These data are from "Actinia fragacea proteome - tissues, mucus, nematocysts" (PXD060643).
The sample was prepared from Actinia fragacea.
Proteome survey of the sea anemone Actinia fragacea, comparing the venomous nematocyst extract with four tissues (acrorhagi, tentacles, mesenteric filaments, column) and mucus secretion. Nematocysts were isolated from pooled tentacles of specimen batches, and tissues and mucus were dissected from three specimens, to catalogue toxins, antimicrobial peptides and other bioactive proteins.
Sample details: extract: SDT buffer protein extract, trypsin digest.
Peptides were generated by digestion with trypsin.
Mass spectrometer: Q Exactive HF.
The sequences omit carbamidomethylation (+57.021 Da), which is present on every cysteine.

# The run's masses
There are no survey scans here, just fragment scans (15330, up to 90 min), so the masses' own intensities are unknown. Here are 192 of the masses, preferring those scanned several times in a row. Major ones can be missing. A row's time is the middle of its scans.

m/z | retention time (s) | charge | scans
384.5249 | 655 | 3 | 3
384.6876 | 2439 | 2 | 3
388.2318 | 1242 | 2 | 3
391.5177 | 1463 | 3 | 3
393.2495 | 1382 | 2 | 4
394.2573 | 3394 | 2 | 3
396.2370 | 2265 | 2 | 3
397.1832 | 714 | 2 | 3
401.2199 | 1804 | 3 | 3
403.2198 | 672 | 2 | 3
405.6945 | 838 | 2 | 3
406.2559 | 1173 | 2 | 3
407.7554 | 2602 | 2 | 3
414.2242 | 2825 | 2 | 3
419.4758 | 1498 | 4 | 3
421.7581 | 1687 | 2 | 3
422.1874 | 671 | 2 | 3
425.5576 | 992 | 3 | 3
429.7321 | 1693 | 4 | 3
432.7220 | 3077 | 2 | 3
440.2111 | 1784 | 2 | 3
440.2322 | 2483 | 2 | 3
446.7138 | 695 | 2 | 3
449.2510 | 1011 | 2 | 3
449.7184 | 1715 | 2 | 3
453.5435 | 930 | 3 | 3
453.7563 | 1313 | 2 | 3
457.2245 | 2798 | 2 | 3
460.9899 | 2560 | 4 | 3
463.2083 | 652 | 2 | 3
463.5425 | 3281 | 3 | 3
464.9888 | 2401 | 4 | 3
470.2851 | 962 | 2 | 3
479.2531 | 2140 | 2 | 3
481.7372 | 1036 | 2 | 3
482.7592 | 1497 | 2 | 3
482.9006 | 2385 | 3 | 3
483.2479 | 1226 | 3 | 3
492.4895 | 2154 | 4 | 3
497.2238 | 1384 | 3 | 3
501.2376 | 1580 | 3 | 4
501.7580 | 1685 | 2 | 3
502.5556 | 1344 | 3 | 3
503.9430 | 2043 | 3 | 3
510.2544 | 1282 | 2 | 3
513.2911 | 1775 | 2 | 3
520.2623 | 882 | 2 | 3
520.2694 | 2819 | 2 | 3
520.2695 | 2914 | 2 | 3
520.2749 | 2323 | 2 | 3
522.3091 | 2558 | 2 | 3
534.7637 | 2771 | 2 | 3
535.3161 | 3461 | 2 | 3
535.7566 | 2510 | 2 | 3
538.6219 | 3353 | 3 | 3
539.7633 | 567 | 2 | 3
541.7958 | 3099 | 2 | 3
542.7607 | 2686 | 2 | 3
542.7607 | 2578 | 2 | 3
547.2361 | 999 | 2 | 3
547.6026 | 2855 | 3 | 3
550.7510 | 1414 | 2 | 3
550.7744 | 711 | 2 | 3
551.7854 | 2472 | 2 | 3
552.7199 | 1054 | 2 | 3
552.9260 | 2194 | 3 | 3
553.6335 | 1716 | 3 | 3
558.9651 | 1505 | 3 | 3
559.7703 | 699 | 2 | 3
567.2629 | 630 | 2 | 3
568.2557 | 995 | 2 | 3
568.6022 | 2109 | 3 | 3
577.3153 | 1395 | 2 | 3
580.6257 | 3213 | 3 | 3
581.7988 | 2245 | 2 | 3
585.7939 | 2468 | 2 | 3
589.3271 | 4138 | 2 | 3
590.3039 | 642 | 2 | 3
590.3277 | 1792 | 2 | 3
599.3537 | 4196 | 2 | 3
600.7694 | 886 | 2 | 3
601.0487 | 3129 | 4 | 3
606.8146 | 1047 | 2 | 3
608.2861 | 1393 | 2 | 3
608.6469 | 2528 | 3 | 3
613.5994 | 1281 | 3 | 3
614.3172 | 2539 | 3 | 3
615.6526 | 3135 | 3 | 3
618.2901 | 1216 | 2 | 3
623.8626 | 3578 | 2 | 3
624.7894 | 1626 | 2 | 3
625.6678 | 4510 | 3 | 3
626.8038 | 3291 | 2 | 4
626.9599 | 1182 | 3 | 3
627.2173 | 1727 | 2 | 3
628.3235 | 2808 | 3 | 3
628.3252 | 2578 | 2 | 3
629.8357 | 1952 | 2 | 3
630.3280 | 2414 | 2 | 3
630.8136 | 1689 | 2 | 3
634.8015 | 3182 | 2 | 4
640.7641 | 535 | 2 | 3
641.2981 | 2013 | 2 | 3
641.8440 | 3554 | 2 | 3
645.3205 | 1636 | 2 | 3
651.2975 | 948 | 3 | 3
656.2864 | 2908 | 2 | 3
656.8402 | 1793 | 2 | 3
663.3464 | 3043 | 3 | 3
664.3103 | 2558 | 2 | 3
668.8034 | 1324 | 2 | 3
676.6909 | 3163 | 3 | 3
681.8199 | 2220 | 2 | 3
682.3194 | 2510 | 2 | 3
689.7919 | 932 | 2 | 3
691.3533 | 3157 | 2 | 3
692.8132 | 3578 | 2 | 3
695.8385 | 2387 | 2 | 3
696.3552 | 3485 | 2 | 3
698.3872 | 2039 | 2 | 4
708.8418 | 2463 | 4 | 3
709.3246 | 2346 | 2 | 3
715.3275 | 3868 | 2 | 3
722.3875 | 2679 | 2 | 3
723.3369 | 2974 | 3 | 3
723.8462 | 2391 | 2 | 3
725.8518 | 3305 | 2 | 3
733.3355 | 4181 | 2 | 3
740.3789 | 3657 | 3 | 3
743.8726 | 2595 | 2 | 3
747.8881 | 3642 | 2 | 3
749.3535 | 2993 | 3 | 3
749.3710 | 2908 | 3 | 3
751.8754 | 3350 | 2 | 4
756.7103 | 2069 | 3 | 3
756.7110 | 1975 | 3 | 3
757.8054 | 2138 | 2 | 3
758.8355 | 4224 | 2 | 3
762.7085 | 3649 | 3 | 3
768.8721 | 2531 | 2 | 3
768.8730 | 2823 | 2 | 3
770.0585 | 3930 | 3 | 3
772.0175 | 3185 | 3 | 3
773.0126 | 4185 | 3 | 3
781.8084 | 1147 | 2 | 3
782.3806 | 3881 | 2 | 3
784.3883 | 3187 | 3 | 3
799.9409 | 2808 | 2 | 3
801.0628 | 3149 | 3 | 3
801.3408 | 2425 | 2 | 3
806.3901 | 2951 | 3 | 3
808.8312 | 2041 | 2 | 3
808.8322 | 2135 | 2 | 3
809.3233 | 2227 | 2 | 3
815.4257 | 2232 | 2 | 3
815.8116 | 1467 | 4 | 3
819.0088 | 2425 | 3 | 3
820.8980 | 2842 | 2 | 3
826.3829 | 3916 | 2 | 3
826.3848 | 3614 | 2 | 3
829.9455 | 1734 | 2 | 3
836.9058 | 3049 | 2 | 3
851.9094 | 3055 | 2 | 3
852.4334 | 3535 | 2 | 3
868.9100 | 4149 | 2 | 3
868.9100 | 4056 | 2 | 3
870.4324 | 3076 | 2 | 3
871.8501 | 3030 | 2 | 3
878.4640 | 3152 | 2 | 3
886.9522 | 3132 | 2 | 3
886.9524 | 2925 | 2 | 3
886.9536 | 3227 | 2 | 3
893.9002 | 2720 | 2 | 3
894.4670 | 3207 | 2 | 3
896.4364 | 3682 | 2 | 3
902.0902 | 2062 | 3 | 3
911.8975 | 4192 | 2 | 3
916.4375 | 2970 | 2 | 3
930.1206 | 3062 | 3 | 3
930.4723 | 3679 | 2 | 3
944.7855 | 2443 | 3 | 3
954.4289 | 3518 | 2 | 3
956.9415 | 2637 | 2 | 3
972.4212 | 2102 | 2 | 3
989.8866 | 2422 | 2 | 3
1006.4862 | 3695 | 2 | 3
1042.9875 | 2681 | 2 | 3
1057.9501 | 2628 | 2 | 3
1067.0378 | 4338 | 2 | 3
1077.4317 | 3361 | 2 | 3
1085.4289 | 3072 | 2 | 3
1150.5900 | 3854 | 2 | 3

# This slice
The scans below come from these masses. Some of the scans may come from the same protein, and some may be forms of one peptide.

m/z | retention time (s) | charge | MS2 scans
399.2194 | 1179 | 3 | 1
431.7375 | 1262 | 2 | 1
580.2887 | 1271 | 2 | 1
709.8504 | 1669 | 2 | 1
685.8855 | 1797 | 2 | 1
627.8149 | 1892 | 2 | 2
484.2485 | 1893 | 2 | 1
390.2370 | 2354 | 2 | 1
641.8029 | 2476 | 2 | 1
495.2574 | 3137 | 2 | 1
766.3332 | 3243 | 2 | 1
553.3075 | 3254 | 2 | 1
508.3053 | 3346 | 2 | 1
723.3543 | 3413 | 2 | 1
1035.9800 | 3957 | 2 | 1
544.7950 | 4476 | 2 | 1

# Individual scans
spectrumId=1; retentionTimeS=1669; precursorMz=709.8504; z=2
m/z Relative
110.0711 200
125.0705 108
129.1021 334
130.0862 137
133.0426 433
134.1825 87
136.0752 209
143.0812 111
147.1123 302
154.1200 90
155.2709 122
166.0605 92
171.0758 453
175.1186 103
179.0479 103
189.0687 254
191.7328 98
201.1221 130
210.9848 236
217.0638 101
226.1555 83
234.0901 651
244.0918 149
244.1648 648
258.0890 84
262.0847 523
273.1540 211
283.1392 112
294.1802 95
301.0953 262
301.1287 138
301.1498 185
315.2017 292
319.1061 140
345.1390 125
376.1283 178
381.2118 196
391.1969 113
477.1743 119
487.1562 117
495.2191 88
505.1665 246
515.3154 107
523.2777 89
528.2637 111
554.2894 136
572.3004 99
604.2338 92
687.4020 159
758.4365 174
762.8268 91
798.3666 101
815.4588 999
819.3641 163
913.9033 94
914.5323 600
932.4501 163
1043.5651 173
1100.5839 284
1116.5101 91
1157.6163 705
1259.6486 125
Likeliest peptide: CTGGEVGATASLAPK
Posterior probability: 99%
From: Large ribosomal subunit protein uL11 (LOC116308597, A0A6P8J5F6, Actinia tenebrosa)
Marked peaks:
y1-H2O	129.1021
y1-NH3	130.0862
a1	133.0426
y1	147.1123
internal-SL	201.1221
y2-H2O	226.1555
a2	234.0901
internal-GGE	244.0918
y2	244.1648
b2	262.0847
b3-H2O	301.0953
internal-GATA	301.1498
y3	315.2017
b3	319.1061
internal-TGGE	345.1390
b4	376.1283
a5	477.1743
b5-H2O	487.1562
b5	505.1665
y5	515.3154
b6	604.2338
y7	687.4020
y8	758.4365
y9	815.4588
y10	914.5323
y11	1043.5651
y12	1100.5839
y13	1157.6163

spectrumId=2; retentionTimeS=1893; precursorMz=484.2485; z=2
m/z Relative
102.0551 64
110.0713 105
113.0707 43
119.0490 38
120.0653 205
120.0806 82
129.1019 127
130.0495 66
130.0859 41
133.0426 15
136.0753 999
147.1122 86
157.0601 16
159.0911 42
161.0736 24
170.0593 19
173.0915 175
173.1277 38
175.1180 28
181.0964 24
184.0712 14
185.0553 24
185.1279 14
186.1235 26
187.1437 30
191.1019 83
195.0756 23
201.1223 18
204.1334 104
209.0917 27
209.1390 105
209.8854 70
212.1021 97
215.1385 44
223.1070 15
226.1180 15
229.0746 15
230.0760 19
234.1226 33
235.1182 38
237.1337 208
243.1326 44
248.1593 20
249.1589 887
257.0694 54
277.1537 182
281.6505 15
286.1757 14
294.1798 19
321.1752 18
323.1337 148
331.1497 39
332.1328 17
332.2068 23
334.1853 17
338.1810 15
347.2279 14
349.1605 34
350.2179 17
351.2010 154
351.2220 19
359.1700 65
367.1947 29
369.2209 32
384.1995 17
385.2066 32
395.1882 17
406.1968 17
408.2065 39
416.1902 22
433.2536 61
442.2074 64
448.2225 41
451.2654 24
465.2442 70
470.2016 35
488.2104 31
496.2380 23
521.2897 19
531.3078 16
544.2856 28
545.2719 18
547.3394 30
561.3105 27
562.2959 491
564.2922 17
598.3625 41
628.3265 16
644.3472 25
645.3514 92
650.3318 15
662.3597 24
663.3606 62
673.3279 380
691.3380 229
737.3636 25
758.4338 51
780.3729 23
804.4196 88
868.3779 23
Likeliest peptide: YIEPNFGK
Posterior probability: 99%
From: Metalloendopeptidase (LOC116292807, A0A6P8HTK3, Actinia tenebrosa)
Marked peaks:
immonium E	102.0551
immonium F	120.0806
y1-H2O	129.1019
y1-NH3	130.0859
immonium Y	136.0753
y1	147.1122
y2-H2O	186.1235
y2	204.1334
internal-PN	212.1021
internal-IE-CO	215.1385
internal-IE	243.1326
a2	249.1589
b2	277.1537
y5^2	281.6505
y3	351.2010
internal-PNF	359.1700
b3	406.1968
internal-PNFG	416.1902
y4	465.2442
internal-EPNF	488.2104
y5-NH3	545.2719
y5	562.2959
y6-H2O	673.3279
y6	691.3380
y7	804.4196

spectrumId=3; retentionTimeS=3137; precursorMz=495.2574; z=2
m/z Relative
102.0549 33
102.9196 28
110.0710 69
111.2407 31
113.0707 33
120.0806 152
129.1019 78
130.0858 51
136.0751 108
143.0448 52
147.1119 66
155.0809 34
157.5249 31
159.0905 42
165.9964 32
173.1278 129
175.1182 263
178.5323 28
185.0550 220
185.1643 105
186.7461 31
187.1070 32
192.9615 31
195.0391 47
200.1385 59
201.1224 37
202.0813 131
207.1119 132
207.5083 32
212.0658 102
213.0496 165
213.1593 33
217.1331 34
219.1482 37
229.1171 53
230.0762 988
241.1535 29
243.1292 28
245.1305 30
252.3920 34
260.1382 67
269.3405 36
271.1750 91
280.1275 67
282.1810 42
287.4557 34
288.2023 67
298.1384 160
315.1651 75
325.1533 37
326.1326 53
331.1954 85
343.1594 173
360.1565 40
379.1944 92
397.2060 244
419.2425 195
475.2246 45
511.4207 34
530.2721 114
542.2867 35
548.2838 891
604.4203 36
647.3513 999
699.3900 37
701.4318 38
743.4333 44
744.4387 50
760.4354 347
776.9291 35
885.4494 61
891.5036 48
Likeliest peptide: DNLVEMLR
Posterior probability: 99%
From: GRIP and coiled-coil domain-containing protein 2-like (LOC116301995, A0A6P8IJG5, Actinia tenebrosa)
Marked peaks:
immonium E	102.0549
y1	175.1182
internal-LV-CO	185.1643
internal-VE-CO	201.1224
a2	202.0813
b2-H2O	212.0658
b2-NH3	213.0496
internal-LV	213.1593
internal-VE	229.1171
b2	230.0762
internal-ML	245.1305
y2-NH3	271.1750
y2	288.2023
a3	315.1651
b3-H2O	325.1533
b3-NH3	326.1326
b3	343.1594
internal-VEM	360.1565
y3	419.2425
y4-H2O	530.2721
y4	548.2838
y5	647.3513
y6	760.4354

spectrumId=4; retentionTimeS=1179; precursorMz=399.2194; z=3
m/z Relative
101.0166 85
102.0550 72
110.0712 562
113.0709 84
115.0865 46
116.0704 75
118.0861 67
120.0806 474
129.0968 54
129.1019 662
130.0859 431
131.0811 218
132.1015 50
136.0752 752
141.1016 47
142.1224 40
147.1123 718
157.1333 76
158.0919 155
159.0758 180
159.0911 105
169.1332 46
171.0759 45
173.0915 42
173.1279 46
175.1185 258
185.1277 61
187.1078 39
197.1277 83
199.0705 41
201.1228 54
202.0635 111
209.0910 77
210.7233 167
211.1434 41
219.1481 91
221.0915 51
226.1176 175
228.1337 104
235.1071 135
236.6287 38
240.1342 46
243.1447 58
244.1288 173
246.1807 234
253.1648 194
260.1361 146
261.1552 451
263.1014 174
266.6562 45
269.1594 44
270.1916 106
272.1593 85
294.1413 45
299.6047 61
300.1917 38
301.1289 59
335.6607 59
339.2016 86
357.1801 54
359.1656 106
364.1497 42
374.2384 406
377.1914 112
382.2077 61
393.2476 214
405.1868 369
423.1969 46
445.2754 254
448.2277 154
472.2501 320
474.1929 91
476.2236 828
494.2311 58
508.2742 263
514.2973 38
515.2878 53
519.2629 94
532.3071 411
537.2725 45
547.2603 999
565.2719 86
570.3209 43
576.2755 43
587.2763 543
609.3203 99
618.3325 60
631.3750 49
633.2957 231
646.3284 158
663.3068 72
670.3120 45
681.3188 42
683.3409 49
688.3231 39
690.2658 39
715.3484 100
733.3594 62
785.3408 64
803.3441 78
Likeliest peptide: EGVHAAVSALNK
Posterior probability: 99%
From: dCMP deaminase (LOC116286849, A0A6P8H1R2, Actinia tenebrosa)
Marked peaks:
a1	102.0550
immonium H	110.0712
y1-H2O	129.1019
y1-NH3	130.0859
y2^2	131.0811
y1	147.1123
internal-AL-CO	157.1333
a2	159.0758
internal-AL	185.1277
internal-VS	187.1078
internal-LN	228.1337
y2-H2O	243.1447
y2-NH3	244.1288
y2	261.1552
y5^2	266.6562
internal-SAL	272.1593
y3	374.2384
b4-H2O	405.1868
b4	423.1969
y4	445.2754
b5-H2O	476.2236
b5	494.2311
y5-H2O	514.2973
y5	532.3071
a6	537.2725
b6-H2O	547.2603
b6	565.2719
y6	631.3750
b7-H2O	646.3284
b8-H2O	733.3594
Probably mixed in: IRSDDTDFVK [z=3] - y2 246.1807, b2 270.1916, y3 393.2476, b4 472.2501, y4 508.2742, b5 587.2763, y5 609.3203, b6 688.3231

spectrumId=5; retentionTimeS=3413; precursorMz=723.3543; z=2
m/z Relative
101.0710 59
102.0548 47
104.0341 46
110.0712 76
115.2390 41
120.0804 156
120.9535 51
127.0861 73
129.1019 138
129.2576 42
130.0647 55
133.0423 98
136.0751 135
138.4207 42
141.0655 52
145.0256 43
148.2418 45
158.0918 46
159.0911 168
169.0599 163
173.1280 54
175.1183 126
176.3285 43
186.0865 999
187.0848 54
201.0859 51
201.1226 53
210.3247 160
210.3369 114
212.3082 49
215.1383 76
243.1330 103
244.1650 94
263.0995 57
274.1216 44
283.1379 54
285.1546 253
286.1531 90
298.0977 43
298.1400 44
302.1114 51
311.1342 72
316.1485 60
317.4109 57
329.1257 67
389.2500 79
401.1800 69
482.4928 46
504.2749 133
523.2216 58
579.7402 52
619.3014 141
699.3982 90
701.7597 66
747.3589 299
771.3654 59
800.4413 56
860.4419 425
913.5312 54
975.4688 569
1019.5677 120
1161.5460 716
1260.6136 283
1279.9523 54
Likeliest peptide: GQVWDLQDDLTR
Posterior probability: 99%
From: GRIP and coiled-coil domain-containing protein 2-like (LOC116301995, A0A6P8IJG5, Actinia tenebrosa)
Marked peaks:
immonium Q	101.0710
a2	158.0918
immonium W	159.0911
b2-NH3	169.0599
y1	175.1183
b2	186.0865
internal-LT	215.1383
b3	285.1546
internal-VW	286.1531
internal-WD	302.1114
y3	389.2500
internal-VWD	401.1800
y4	504.2749
y5	619.3014
y6	747.3589
y7	860.4419
y8	975.4688
y9	1161.5460
y10	1260.6136

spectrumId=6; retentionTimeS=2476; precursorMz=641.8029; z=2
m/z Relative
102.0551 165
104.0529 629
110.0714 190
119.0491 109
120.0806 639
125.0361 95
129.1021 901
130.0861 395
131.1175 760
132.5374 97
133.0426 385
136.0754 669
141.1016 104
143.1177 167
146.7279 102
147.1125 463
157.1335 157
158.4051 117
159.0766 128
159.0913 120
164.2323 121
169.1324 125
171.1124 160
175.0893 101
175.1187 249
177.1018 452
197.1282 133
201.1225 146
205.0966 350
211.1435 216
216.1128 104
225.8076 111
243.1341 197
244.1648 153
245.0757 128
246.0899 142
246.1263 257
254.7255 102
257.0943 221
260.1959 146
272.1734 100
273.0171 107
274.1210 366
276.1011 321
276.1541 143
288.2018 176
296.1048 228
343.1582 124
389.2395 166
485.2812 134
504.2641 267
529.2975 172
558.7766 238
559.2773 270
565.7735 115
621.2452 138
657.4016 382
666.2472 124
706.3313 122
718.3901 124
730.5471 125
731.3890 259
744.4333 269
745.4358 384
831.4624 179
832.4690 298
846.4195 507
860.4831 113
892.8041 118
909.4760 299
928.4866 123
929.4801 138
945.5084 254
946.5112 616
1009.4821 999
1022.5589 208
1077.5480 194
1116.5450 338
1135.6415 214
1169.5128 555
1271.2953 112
Likeliest peptide: ICYDNIDLEK
Posterior probability: 99%
From: Metalloendopeptidase (LOC116292807, A0A6P8HTK3, Actinia tenebrosa)
Marked peaks:
immonium E	102.0551
y1-H2O	129.1021
y1-NH3	130.0861
immonium C(cam)	133.0426
immonium Y	136.0754
y1	147.1125
a2	246.1263
b2	274.1210
y2	276.1541
internal-DNI	343.1582
y3	389.2395
y4	504.2641
b5	666.2472
y6	731.3890
y7	846.4195
y8	1009.4821
y9	1169.5128

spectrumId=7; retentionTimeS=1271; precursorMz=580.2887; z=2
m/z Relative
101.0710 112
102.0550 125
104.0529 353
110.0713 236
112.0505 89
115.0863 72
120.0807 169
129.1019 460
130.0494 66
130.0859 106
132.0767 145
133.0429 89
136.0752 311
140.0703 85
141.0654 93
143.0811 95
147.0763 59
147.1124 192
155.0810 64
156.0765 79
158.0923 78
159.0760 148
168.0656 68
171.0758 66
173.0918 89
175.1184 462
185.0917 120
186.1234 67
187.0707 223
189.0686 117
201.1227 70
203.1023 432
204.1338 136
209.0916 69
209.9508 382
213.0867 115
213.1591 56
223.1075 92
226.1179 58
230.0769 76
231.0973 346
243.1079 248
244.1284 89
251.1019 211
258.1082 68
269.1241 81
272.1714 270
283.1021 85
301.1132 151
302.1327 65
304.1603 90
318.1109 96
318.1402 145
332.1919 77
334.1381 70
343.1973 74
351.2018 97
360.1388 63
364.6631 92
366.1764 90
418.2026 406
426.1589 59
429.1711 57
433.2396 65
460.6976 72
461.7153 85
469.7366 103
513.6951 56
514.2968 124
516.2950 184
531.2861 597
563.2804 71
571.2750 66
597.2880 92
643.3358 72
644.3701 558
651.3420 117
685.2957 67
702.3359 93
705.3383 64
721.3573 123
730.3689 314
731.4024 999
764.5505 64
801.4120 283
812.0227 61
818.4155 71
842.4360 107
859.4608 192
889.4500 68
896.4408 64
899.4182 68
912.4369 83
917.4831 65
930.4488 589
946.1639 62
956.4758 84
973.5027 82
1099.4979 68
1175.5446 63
Likeliest peptide: ADNQSLINER
Posterior probability: 99%
From: GRIP and coiled-coil domain-containing protein 2-like (LOC116301995, A0A6P8IJG5, Actinia tenebrosa)
Marked peaks:
immonium Q	101.0710
immonium E	102.0550
y1-NH3	158.0923
a2	159.0760
y1	175.1184
b2	187.0707
b3-H2O	283.1021
b3	301.1132
y2	304.1603
y3	418.2026
b4	429.1711
y4	531.2861
y5	644.3701
y6	731.4024
y7-NH3	842.4360
y7	859.4608
y8-NH3	956.4758
y8	973.5027

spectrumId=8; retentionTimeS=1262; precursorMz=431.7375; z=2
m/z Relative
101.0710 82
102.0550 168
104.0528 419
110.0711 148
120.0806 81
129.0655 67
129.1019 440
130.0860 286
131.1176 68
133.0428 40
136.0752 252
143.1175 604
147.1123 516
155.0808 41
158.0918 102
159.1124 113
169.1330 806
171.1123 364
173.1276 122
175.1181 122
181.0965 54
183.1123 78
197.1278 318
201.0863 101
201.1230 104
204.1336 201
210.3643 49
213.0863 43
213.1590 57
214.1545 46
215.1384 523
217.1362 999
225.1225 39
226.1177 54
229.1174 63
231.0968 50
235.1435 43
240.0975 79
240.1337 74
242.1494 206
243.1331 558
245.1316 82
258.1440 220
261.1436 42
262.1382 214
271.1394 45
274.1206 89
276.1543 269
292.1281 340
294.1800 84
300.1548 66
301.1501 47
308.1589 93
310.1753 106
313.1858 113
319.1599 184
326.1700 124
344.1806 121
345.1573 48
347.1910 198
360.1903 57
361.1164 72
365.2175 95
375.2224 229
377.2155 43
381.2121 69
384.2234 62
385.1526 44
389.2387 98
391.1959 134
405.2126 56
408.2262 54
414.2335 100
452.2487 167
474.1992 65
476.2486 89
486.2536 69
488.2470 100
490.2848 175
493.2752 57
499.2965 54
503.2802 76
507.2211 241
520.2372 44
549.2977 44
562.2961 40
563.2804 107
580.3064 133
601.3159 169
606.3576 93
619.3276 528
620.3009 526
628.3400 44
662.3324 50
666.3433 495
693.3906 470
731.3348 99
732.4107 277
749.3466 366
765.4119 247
Likeliest peptide: PVYQIDK
Posterior probability: 99%
From: Uncharacterized protein LOC116301600 isoform X1 (LOC116301600, A0A6P8III6, Actinia tenebrosa)
Marked peaks:
immonium Q	101.0710
y1-H2O	129.1019
y1-NH3	130.0860
immonium Y	136.0752
y1	147.1123
a2	169.1330
b2	197.1278
y2	262.1382
b3	360.1903
y3	375.2224
internal-VYQ	391.1959
internal-YQI	405.2126
y4-NH3	486.2536
b4	488.2470
y4	503.2802
internal-YQID	520.2372
y5	666.3433
y6	765.4119

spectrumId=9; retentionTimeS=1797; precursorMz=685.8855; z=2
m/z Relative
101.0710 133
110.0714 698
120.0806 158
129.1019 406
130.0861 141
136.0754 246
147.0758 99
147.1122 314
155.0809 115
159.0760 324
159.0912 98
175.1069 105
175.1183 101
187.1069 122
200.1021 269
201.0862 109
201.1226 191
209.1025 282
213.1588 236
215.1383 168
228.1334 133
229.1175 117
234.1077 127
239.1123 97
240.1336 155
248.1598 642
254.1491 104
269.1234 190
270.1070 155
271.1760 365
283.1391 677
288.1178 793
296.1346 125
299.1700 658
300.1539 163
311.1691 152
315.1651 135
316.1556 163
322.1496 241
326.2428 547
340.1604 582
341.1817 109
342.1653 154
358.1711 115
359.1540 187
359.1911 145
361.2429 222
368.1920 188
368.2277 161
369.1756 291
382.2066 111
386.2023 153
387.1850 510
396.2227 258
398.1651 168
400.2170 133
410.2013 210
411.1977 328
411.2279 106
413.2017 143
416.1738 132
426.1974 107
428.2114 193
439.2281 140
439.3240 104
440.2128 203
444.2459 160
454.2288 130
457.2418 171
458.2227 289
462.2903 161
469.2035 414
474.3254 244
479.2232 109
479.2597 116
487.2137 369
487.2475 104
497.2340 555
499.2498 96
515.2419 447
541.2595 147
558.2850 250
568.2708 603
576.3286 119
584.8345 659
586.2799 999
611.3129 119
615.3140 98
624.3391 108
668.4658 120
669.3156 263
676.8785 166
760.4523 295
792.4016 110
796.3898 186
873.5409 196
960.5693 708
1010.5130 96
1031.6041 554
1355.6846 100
Likeliest peptide: TTHASLGQLTLTK
Posterior probability: 99%
From: Carbonic anhydrase (LOC116293598, A0A6P8HPC0, Actinia tenebrosa)
Marked peaks:
immonium Q	101.0710
immonium H	110.0714
y1-H2O	129.1019
y1-NH3	130.0861
y1	147.1122
a2	175.1069
y2	248.1598
internal-HAS	296.1346
internal-LGQ	299.1700
b3-H2O	322.1496
b3	340.1604
y3	361.2429
internal-SLGQ	386.2023
internal-GQLT	400.2170
b4	411.1977
y4	462.2903
y11^2	584.8345
b6	611.3129
prec-H2O^2	676.8785
y7	760.4523
b8	796.3898
y8	873.5409
y9	960.5693
b10	1010.5130
y10	1031.6041

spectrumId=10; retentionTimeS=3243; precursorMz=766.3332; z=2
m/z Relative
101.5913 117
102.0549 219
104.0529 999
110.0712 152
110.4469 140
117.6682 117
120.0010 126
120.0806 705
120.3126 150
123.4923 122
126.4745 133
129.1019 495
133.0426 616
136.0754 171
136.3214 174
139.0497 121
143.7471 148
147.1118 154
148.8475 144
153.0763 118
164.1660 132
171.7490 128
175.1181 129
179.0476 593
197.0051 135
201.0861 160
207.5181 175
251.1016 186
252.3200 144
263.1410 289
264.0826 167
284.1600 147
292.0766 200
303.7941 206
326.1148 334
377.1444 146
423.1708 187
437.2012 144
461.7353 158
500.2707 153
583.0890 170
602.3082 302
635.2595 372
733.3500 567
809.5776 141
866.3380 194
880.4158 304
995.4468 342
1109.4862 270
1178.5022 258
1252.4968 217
Likeliest peptide: KVTDSAMFDNCML
Posterior probability: 99%
From: Uncharacterized protein LOC116307697 (LOC116307697, A0A6P8J2R6, Actinia tenebrosa)
Marked peaks:
immonium M	104.0529
immonium F	120.0806
immonium C(cam)	133.0426
y2	263.1410
internal-FDN	377.1444
y3	423.1708
b6	602.3082
b11^2	635.2595
b7	733.3500
b8	880.4158
b9	995.4468
b10	1109.4862
b11-NH3	1252.4968

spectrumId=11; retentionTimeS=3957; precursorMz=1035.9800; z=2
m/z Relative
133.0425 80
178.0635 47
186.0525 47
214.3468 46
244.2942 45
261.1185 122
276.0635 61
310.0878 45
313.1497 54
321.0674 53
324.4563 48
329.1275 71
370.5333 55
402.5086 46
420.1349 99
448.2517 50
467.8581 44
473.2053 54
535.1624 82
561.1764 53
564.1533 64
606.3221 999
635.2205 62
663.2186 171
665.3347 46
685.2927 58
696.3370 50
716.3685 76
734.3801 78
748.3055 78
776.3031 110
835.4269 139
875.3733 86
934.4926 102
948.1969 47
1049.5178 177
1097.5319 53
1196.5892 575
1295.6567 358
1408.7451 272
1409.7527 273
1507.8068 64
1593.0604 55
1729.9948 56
Likeliest peptide: GADCCVLVFDVTQPNTFK
Posterior probability: 99%
From: Ras-related protein Rab-7a (LOC116301417, A0A6P8IIF8, Actinia tenebrosa)
Marked peaks:
immonium C(cam)	133.0425
internal-DC	276.0635
internal-PNT	313.1497
internal-CC	321.0674
internal-CCV	420.1349
internal-DCCV	535.1624
b5	564.1533
y5	606.3221
a6	635.2205
b6	663.2186
y6-H2O	716.3685
y6	734.3801
a7	748.3055
b7	776.3031
y7	835.4269
b8	875.3733
y8	934.4926
y9	1049.5178
y10	1196.5892
y11	1295.6567
y12	1408.7451
y12 isotope	1409.7527
y13	1507.8068

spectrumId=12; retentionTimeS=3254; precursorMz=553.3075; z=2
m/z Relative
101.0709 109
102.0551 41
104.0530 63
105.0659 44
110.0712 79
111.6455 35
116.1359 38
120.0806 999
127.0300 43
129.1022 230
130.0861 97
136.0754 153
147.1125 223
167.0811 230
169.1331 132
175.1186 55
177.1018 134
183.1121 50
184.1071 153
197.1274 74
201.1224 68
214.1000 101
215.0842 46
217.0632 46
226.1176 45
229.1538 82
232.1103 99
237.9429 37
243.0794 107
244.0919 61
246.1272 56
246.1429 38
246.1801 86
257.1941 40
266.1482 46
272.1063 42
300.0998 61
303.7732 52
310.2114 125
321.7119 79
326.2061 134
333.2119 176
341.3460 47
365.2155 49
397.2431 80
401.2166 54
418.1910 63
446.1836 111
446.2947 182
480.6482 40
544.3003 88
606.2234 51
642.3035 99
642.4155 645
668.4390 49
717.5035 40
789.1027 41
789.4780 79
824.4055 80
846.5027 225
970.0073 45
Likeliest peptide: QMGFPVLSVK
Posterior probability: 99%
From: Aminopeptidase (LOC116307796, A0A6P8J852, Actinia tenebrosa)
Marked peaks:
a1	101.0709
immonium M	104.0530
immonium F	120.0806
y1-H2O	129.1022
y1-NH3	130.0861
y1	147.1125
internal-PV-CO	169.1331
internal-LS-H2O	183.1121
internal-PV	197.1274
internal-LS	201.1224
y2-NH3	229.1538
a2	232.1103
b2-NH3	243.0794
y2	246.1801
b3-NH3	300.0998
internal-PVL	310.2114
y6^2	321.7119
y3	333.2119
internal-PVLS	397.2431
internal-GFPV	401.2166
b4-H2O	446.1836
y4	446.2947
prec-H2O^2	544.3003
b6-H2O	642.3035
y6	642.4155
y7	789.4780
y8	846.5027

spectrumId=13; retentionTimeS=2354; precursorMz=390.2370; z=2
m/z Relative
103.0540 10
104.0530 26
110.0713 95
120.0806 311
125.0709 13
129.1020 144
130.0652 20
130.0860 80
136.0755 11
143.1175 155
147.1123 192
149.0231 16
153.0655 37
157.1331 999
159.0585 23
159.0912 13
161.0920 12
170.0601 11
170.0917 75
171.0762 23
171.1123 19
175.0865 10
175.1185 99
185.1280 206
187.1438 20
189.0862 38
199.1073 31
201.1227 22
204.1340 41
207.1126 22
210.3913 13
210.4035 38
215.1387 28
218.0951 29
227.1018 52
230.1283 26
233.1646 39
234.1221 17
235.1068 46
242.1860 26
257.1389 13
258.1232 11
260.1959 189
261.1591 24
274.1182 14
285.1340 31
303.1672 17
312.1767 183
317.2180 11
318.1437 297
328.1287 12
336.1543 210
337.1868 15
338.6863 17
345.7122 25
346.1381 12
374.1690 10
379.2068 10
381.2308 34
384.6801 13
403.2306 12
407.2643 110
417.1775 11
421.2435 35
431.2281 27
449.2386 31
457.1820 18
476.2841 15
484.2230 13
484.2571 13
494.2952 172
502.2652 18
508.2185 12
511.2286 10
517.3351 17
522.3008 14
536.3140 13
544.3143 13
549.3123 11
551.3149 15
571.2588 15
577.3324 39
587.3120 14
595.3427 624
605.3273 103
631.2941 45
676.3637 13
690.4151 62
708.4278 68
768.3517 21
Likeliest peptide: ALTSFLK
Posterior probability: 99%
From: Carbonic anhydrase (LOC116293598, A0A6P8HPC0, Actinia tenebrosa)
Marked peaks:
immonium F	120.0806
y1-H2O	129.1020
y1-NH3	130.0860
y1	147.1123
a2	157.1331
internal-TS-CO	161.0920
internal-TS-H2O	171.0762
b2	185.1280
internal-LT-CO	187.1438
internal-TS	189.0862
internal-SF-CO	207.1126
internal-LT	215.1387
internal-FL-CO	233.1646
internal-SF	235.1068
y2-H2O	242.1860
y2	260.1959
internal-FL	261.1591
internal-TSF-H2O	318.1437
internal-TSF	336.1543
y6-H2O^2	345.7122
prec-H2O^2	381.2308
y3	407.2643
internal-LTSF	449.2386
y4-H2O	476.2841
y4	494.2952
b5-H2O	502.2652
y5-H2O	577.3324
y5	595.3427
y6-H2O	690.4151
y6	708.4278

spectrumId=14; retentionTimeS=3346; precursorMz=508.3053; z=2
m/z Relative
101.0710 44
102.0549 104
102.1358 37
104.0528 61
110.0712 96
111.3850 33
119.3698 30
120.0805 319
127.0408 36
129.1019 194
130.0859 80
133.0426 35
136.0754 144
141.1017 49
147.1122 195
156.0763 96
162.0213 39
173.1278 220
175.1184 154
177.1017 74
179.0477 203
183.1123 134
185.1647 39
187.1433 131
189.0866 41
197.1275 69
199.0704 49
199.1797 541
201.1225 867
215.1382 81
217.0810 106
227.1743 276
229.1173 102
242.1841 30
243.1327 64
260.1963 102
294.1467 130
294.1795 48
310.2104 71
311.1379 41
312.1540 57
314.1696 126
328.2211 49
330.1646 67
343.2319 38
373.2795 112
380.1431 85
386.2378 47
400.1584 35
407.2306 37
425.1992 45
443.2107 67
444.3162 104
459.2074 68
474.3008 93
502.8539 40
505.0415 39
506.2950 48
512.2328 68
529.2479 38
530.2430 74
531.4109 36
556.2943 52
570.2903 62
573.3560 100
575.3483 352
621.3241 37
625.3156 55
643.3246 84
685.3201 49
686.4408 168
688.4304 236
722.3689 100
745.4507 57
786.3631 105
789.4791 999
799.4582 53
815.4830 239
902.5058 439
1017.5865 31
Likeliest peptide: ISELEALLK
Posterior probability: 99%
From: GRIP and coiled-coil domain-containing protein 2-like (LOC116301995, A0A6P8IJG5, Actinia tenebrosa)
Marked peaks:
immonium E	102.0549
y1-H2O	129.1019
y1-NH3	130.0859
y1	147.1122
a2	173.1278
b2-H2O	183.1123
b2	201.1225
y2-H2O	242.1841
y2	260.1963
b3-H2O	312.1540
internal-LEA	314.1696
b3	330.1646
y3	373.2795
internal-ELEA	443.2107
y4	444.3162
internal-SELE	459.2074
y5	573.3560
b6-H2O	625.3156
b6	643.3246
y6	686.4408
y7	815.4830

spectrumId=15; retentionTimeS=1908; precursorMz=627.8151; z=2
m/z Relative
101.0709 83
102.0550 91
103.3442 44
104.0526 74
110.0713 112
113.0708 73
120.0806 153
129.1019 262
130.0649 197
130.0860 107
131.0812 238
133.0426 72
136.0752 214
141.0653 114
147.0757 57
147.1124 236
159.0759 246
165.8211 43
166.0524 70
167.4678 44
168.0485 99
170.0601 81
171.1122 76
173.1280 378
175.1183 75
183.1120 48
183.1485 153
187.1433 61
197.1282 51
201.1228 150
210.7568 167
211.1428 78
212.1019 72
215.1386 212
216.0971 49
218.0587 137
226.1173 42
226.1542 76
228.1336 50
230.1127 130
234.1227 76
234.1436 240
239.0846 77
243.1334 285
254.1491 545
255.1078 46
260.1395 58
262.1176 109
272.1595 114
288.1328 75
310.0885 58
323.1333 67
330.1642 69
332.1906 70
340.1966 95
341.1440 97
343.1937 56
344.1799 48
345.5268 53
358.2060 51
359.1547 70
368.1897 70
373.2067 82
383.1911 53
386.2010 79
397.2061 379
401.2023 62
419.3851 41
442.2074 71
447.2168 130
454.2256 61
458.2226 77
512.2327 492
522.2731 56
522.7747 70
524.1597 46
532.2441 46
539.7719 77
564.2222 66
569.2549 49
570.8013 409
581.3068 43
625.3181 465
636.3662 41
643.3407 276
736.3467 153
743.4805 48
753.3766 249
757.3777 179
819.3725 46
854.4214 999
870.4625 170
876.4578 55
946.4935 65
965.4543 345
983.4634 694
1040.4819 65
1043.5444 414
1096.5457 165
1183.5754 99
Likeliest peptide: ASLETQIDYSK
Posterior probability: 99%
From: Eukaryotic translation initiation factor 4B-like isoform X1 (LOC116299322, A0A6P8I5I8, Actinia tenebrosa)
Marked peaks:
immonium Q	101.0709
immonium E	102.0550
y1-H2O	129.1019
y1-NH3	130.0860
a2	131.0812
immonium Y	136.0752
b2-H2O	141.0653
y1	147.1124
b2	159.0759
internal-SL-CO	173.1280
internal-SL-H2O	183.1120
internal-SL	201.1228
internal-TQ-H2O	212.1019
internal-LE-CO	215.1386
internal-TQ	230.1127
y2	234.1436
internal-LE	243.1334
b3-H2O	254.1491
b3	272.1595
internal-SLE	330.1642
internal-ETQ-H2O	341.1440
internal-TQI	343.1937
internal-LET	344.1799
internal-ETQ	359.1547
y6-H2O^2	368.1897
a4	373.2067
b4-H2O	383.1911
y3	397.2061
b4	401.2023
internal-TQID	458.2226
y4	512.2327
y9-H2O^2	539.7719
y5	625.3181
y6-NH3	736.3467
y6	753.3766
y7	854.4214
y8-H2O	965.4543
y8	983.4634
y9	1096.5457
y10	1183.5754

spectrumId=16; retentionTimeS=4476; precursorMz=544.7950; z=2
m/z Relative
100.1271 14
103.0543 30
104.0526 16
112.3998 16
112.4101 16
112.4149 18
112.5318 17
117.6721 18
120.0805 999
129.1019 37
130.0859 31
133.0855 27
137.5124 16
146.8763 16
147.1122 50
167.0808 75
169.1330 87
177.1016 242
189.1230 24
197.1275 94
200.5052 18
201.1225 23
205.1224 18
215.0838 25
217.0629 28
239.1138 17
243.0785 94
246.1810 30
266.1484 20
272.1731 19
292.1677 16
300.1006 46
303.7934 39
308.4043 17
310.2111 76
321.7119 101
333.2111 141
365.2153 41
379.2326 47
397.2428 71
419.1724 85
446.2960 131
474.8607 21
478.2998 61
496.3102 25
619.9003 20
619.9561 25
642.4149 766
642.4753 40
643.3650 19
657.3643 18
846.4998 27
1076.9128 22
Compared with scan 12, the neutral mass is about 17.03 Da lighter. Recurring here: scan 12's y1, y2, y3, y4, y6, y6^2 and y8.
Likeliest peptide: [-17.0265]-QMGFPVLSVK
Posterior probability: 99%
From: Aminopeptidase (LOC116307796, A0A6P8J852, Actinia tenebrosa)
Marked peaks:
immonium M	104.0526
immonium F	120.0805
y1-H2O	129.1019
y1-NH3	130.0859
y1	147.1122
internal-PV-CO	169.1330
internal-PV	197.1275
internal-LS	201.1225
a2	215.0838
b2	243.0785
y2	246.1810
b3	300.1006
internal-PVL	310.2111
y6^2	321.7119
y3	333.2111
internal-PVLS	397.2428
y4	446.2960
internal-PVLSV	496.3102
y6	642.4149
y8	846.4998

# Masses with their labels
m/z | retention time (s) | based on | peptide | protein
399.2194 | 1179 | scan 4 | EGVHAAVSALNK | dCMP deaminase (A0A6P8H1R2)
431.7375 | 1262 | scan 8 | PVYQIDK | Uncharacterized protein LOC116301600 isoform X1 (A0A6P8III6)
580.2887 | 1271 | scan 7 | ADNQSLINER | GRIP and coiled-coil domain-containing protein 2-like (A0A6P8IJG5)
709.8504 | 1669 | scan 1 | CTGGEVGATASLAPK | Large ribosomal subunit protein uL11 (A0A6P8J5F6)
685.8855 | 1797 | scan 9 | TTHASLGQLTLTK | Carbonic anhydrase (A0A6P8HPC0)
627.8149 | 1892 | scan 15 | ASLETQIDYSK | Eukaryotic translation initiation factor 4B-like isoform X1 (A0A6P8I5I8)
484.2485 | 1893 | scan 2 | YIEPNFGK | Metalloendopeptidase (A0A6P8HTK3)
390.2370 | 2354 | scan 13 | ALTSFLK | Carbonic anhydrase (A0A6P8HPC0)
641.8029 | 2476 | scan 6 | ICYDNIDLEK | Metalloendopeptidase (A0A6P8HTK3)
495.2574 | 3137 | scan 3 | DNLVEMLR | GRIP and coiled-coil domain-containing protein 2-like (A0A6P8IJG5)
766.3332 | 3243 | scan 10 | KVTDSAMFDNCML | Uncharacterized protein LOC116307697 (A0A6P8J2R6)
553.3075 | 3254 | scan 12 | QMGFPVLSVK | Aminopeptidase (A0A6P8J852)
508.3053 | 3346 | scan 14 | ISELEALLK | GRIP and coiled-coil domain-containing protein 2-like (A0A6P8IJG5)
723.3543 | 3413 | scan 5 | GQVWDLQDDLTR | GRIP and coiled-coil domain-containing protein 2-like (A0A6P8IJG5)
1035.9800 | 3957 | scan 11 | GADCCVLVFDVTQPNTFK | Ras-related protein Rab-7a (A0A6P8IIF8)
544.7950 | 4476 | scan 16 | [-17.0265]-QMGFPVLSVK | Aminopeptidase (A0A6P8J852)

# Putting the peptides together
- Scans 2 and 6: 2 peptides of Metalloendopeptidase (LOC116292807, A0A6P8HTK3, Actinia tenebrosa). These scans cover residues 164-173 and 175-182 of its 259 residues.
- Scans 3, 5, 7 and 14: 4 peptides of GRIP and coiled-coil domain-containing protein 2-like (LOC116301995, A0A6P8IJG5, Actinia tenebrosa). These scans cover residues 1271-1280, 1567-1574, 2046-2054 and 2072-2083 of its 2836 residues.
- Scans 9 and 13: 2 peptides of Carbonic anhydrase (LOC116293598, A0A6P8HPC0, Actinia tenebrosa). These scans cover residues 63-75 and 182-188 of its 318 residues.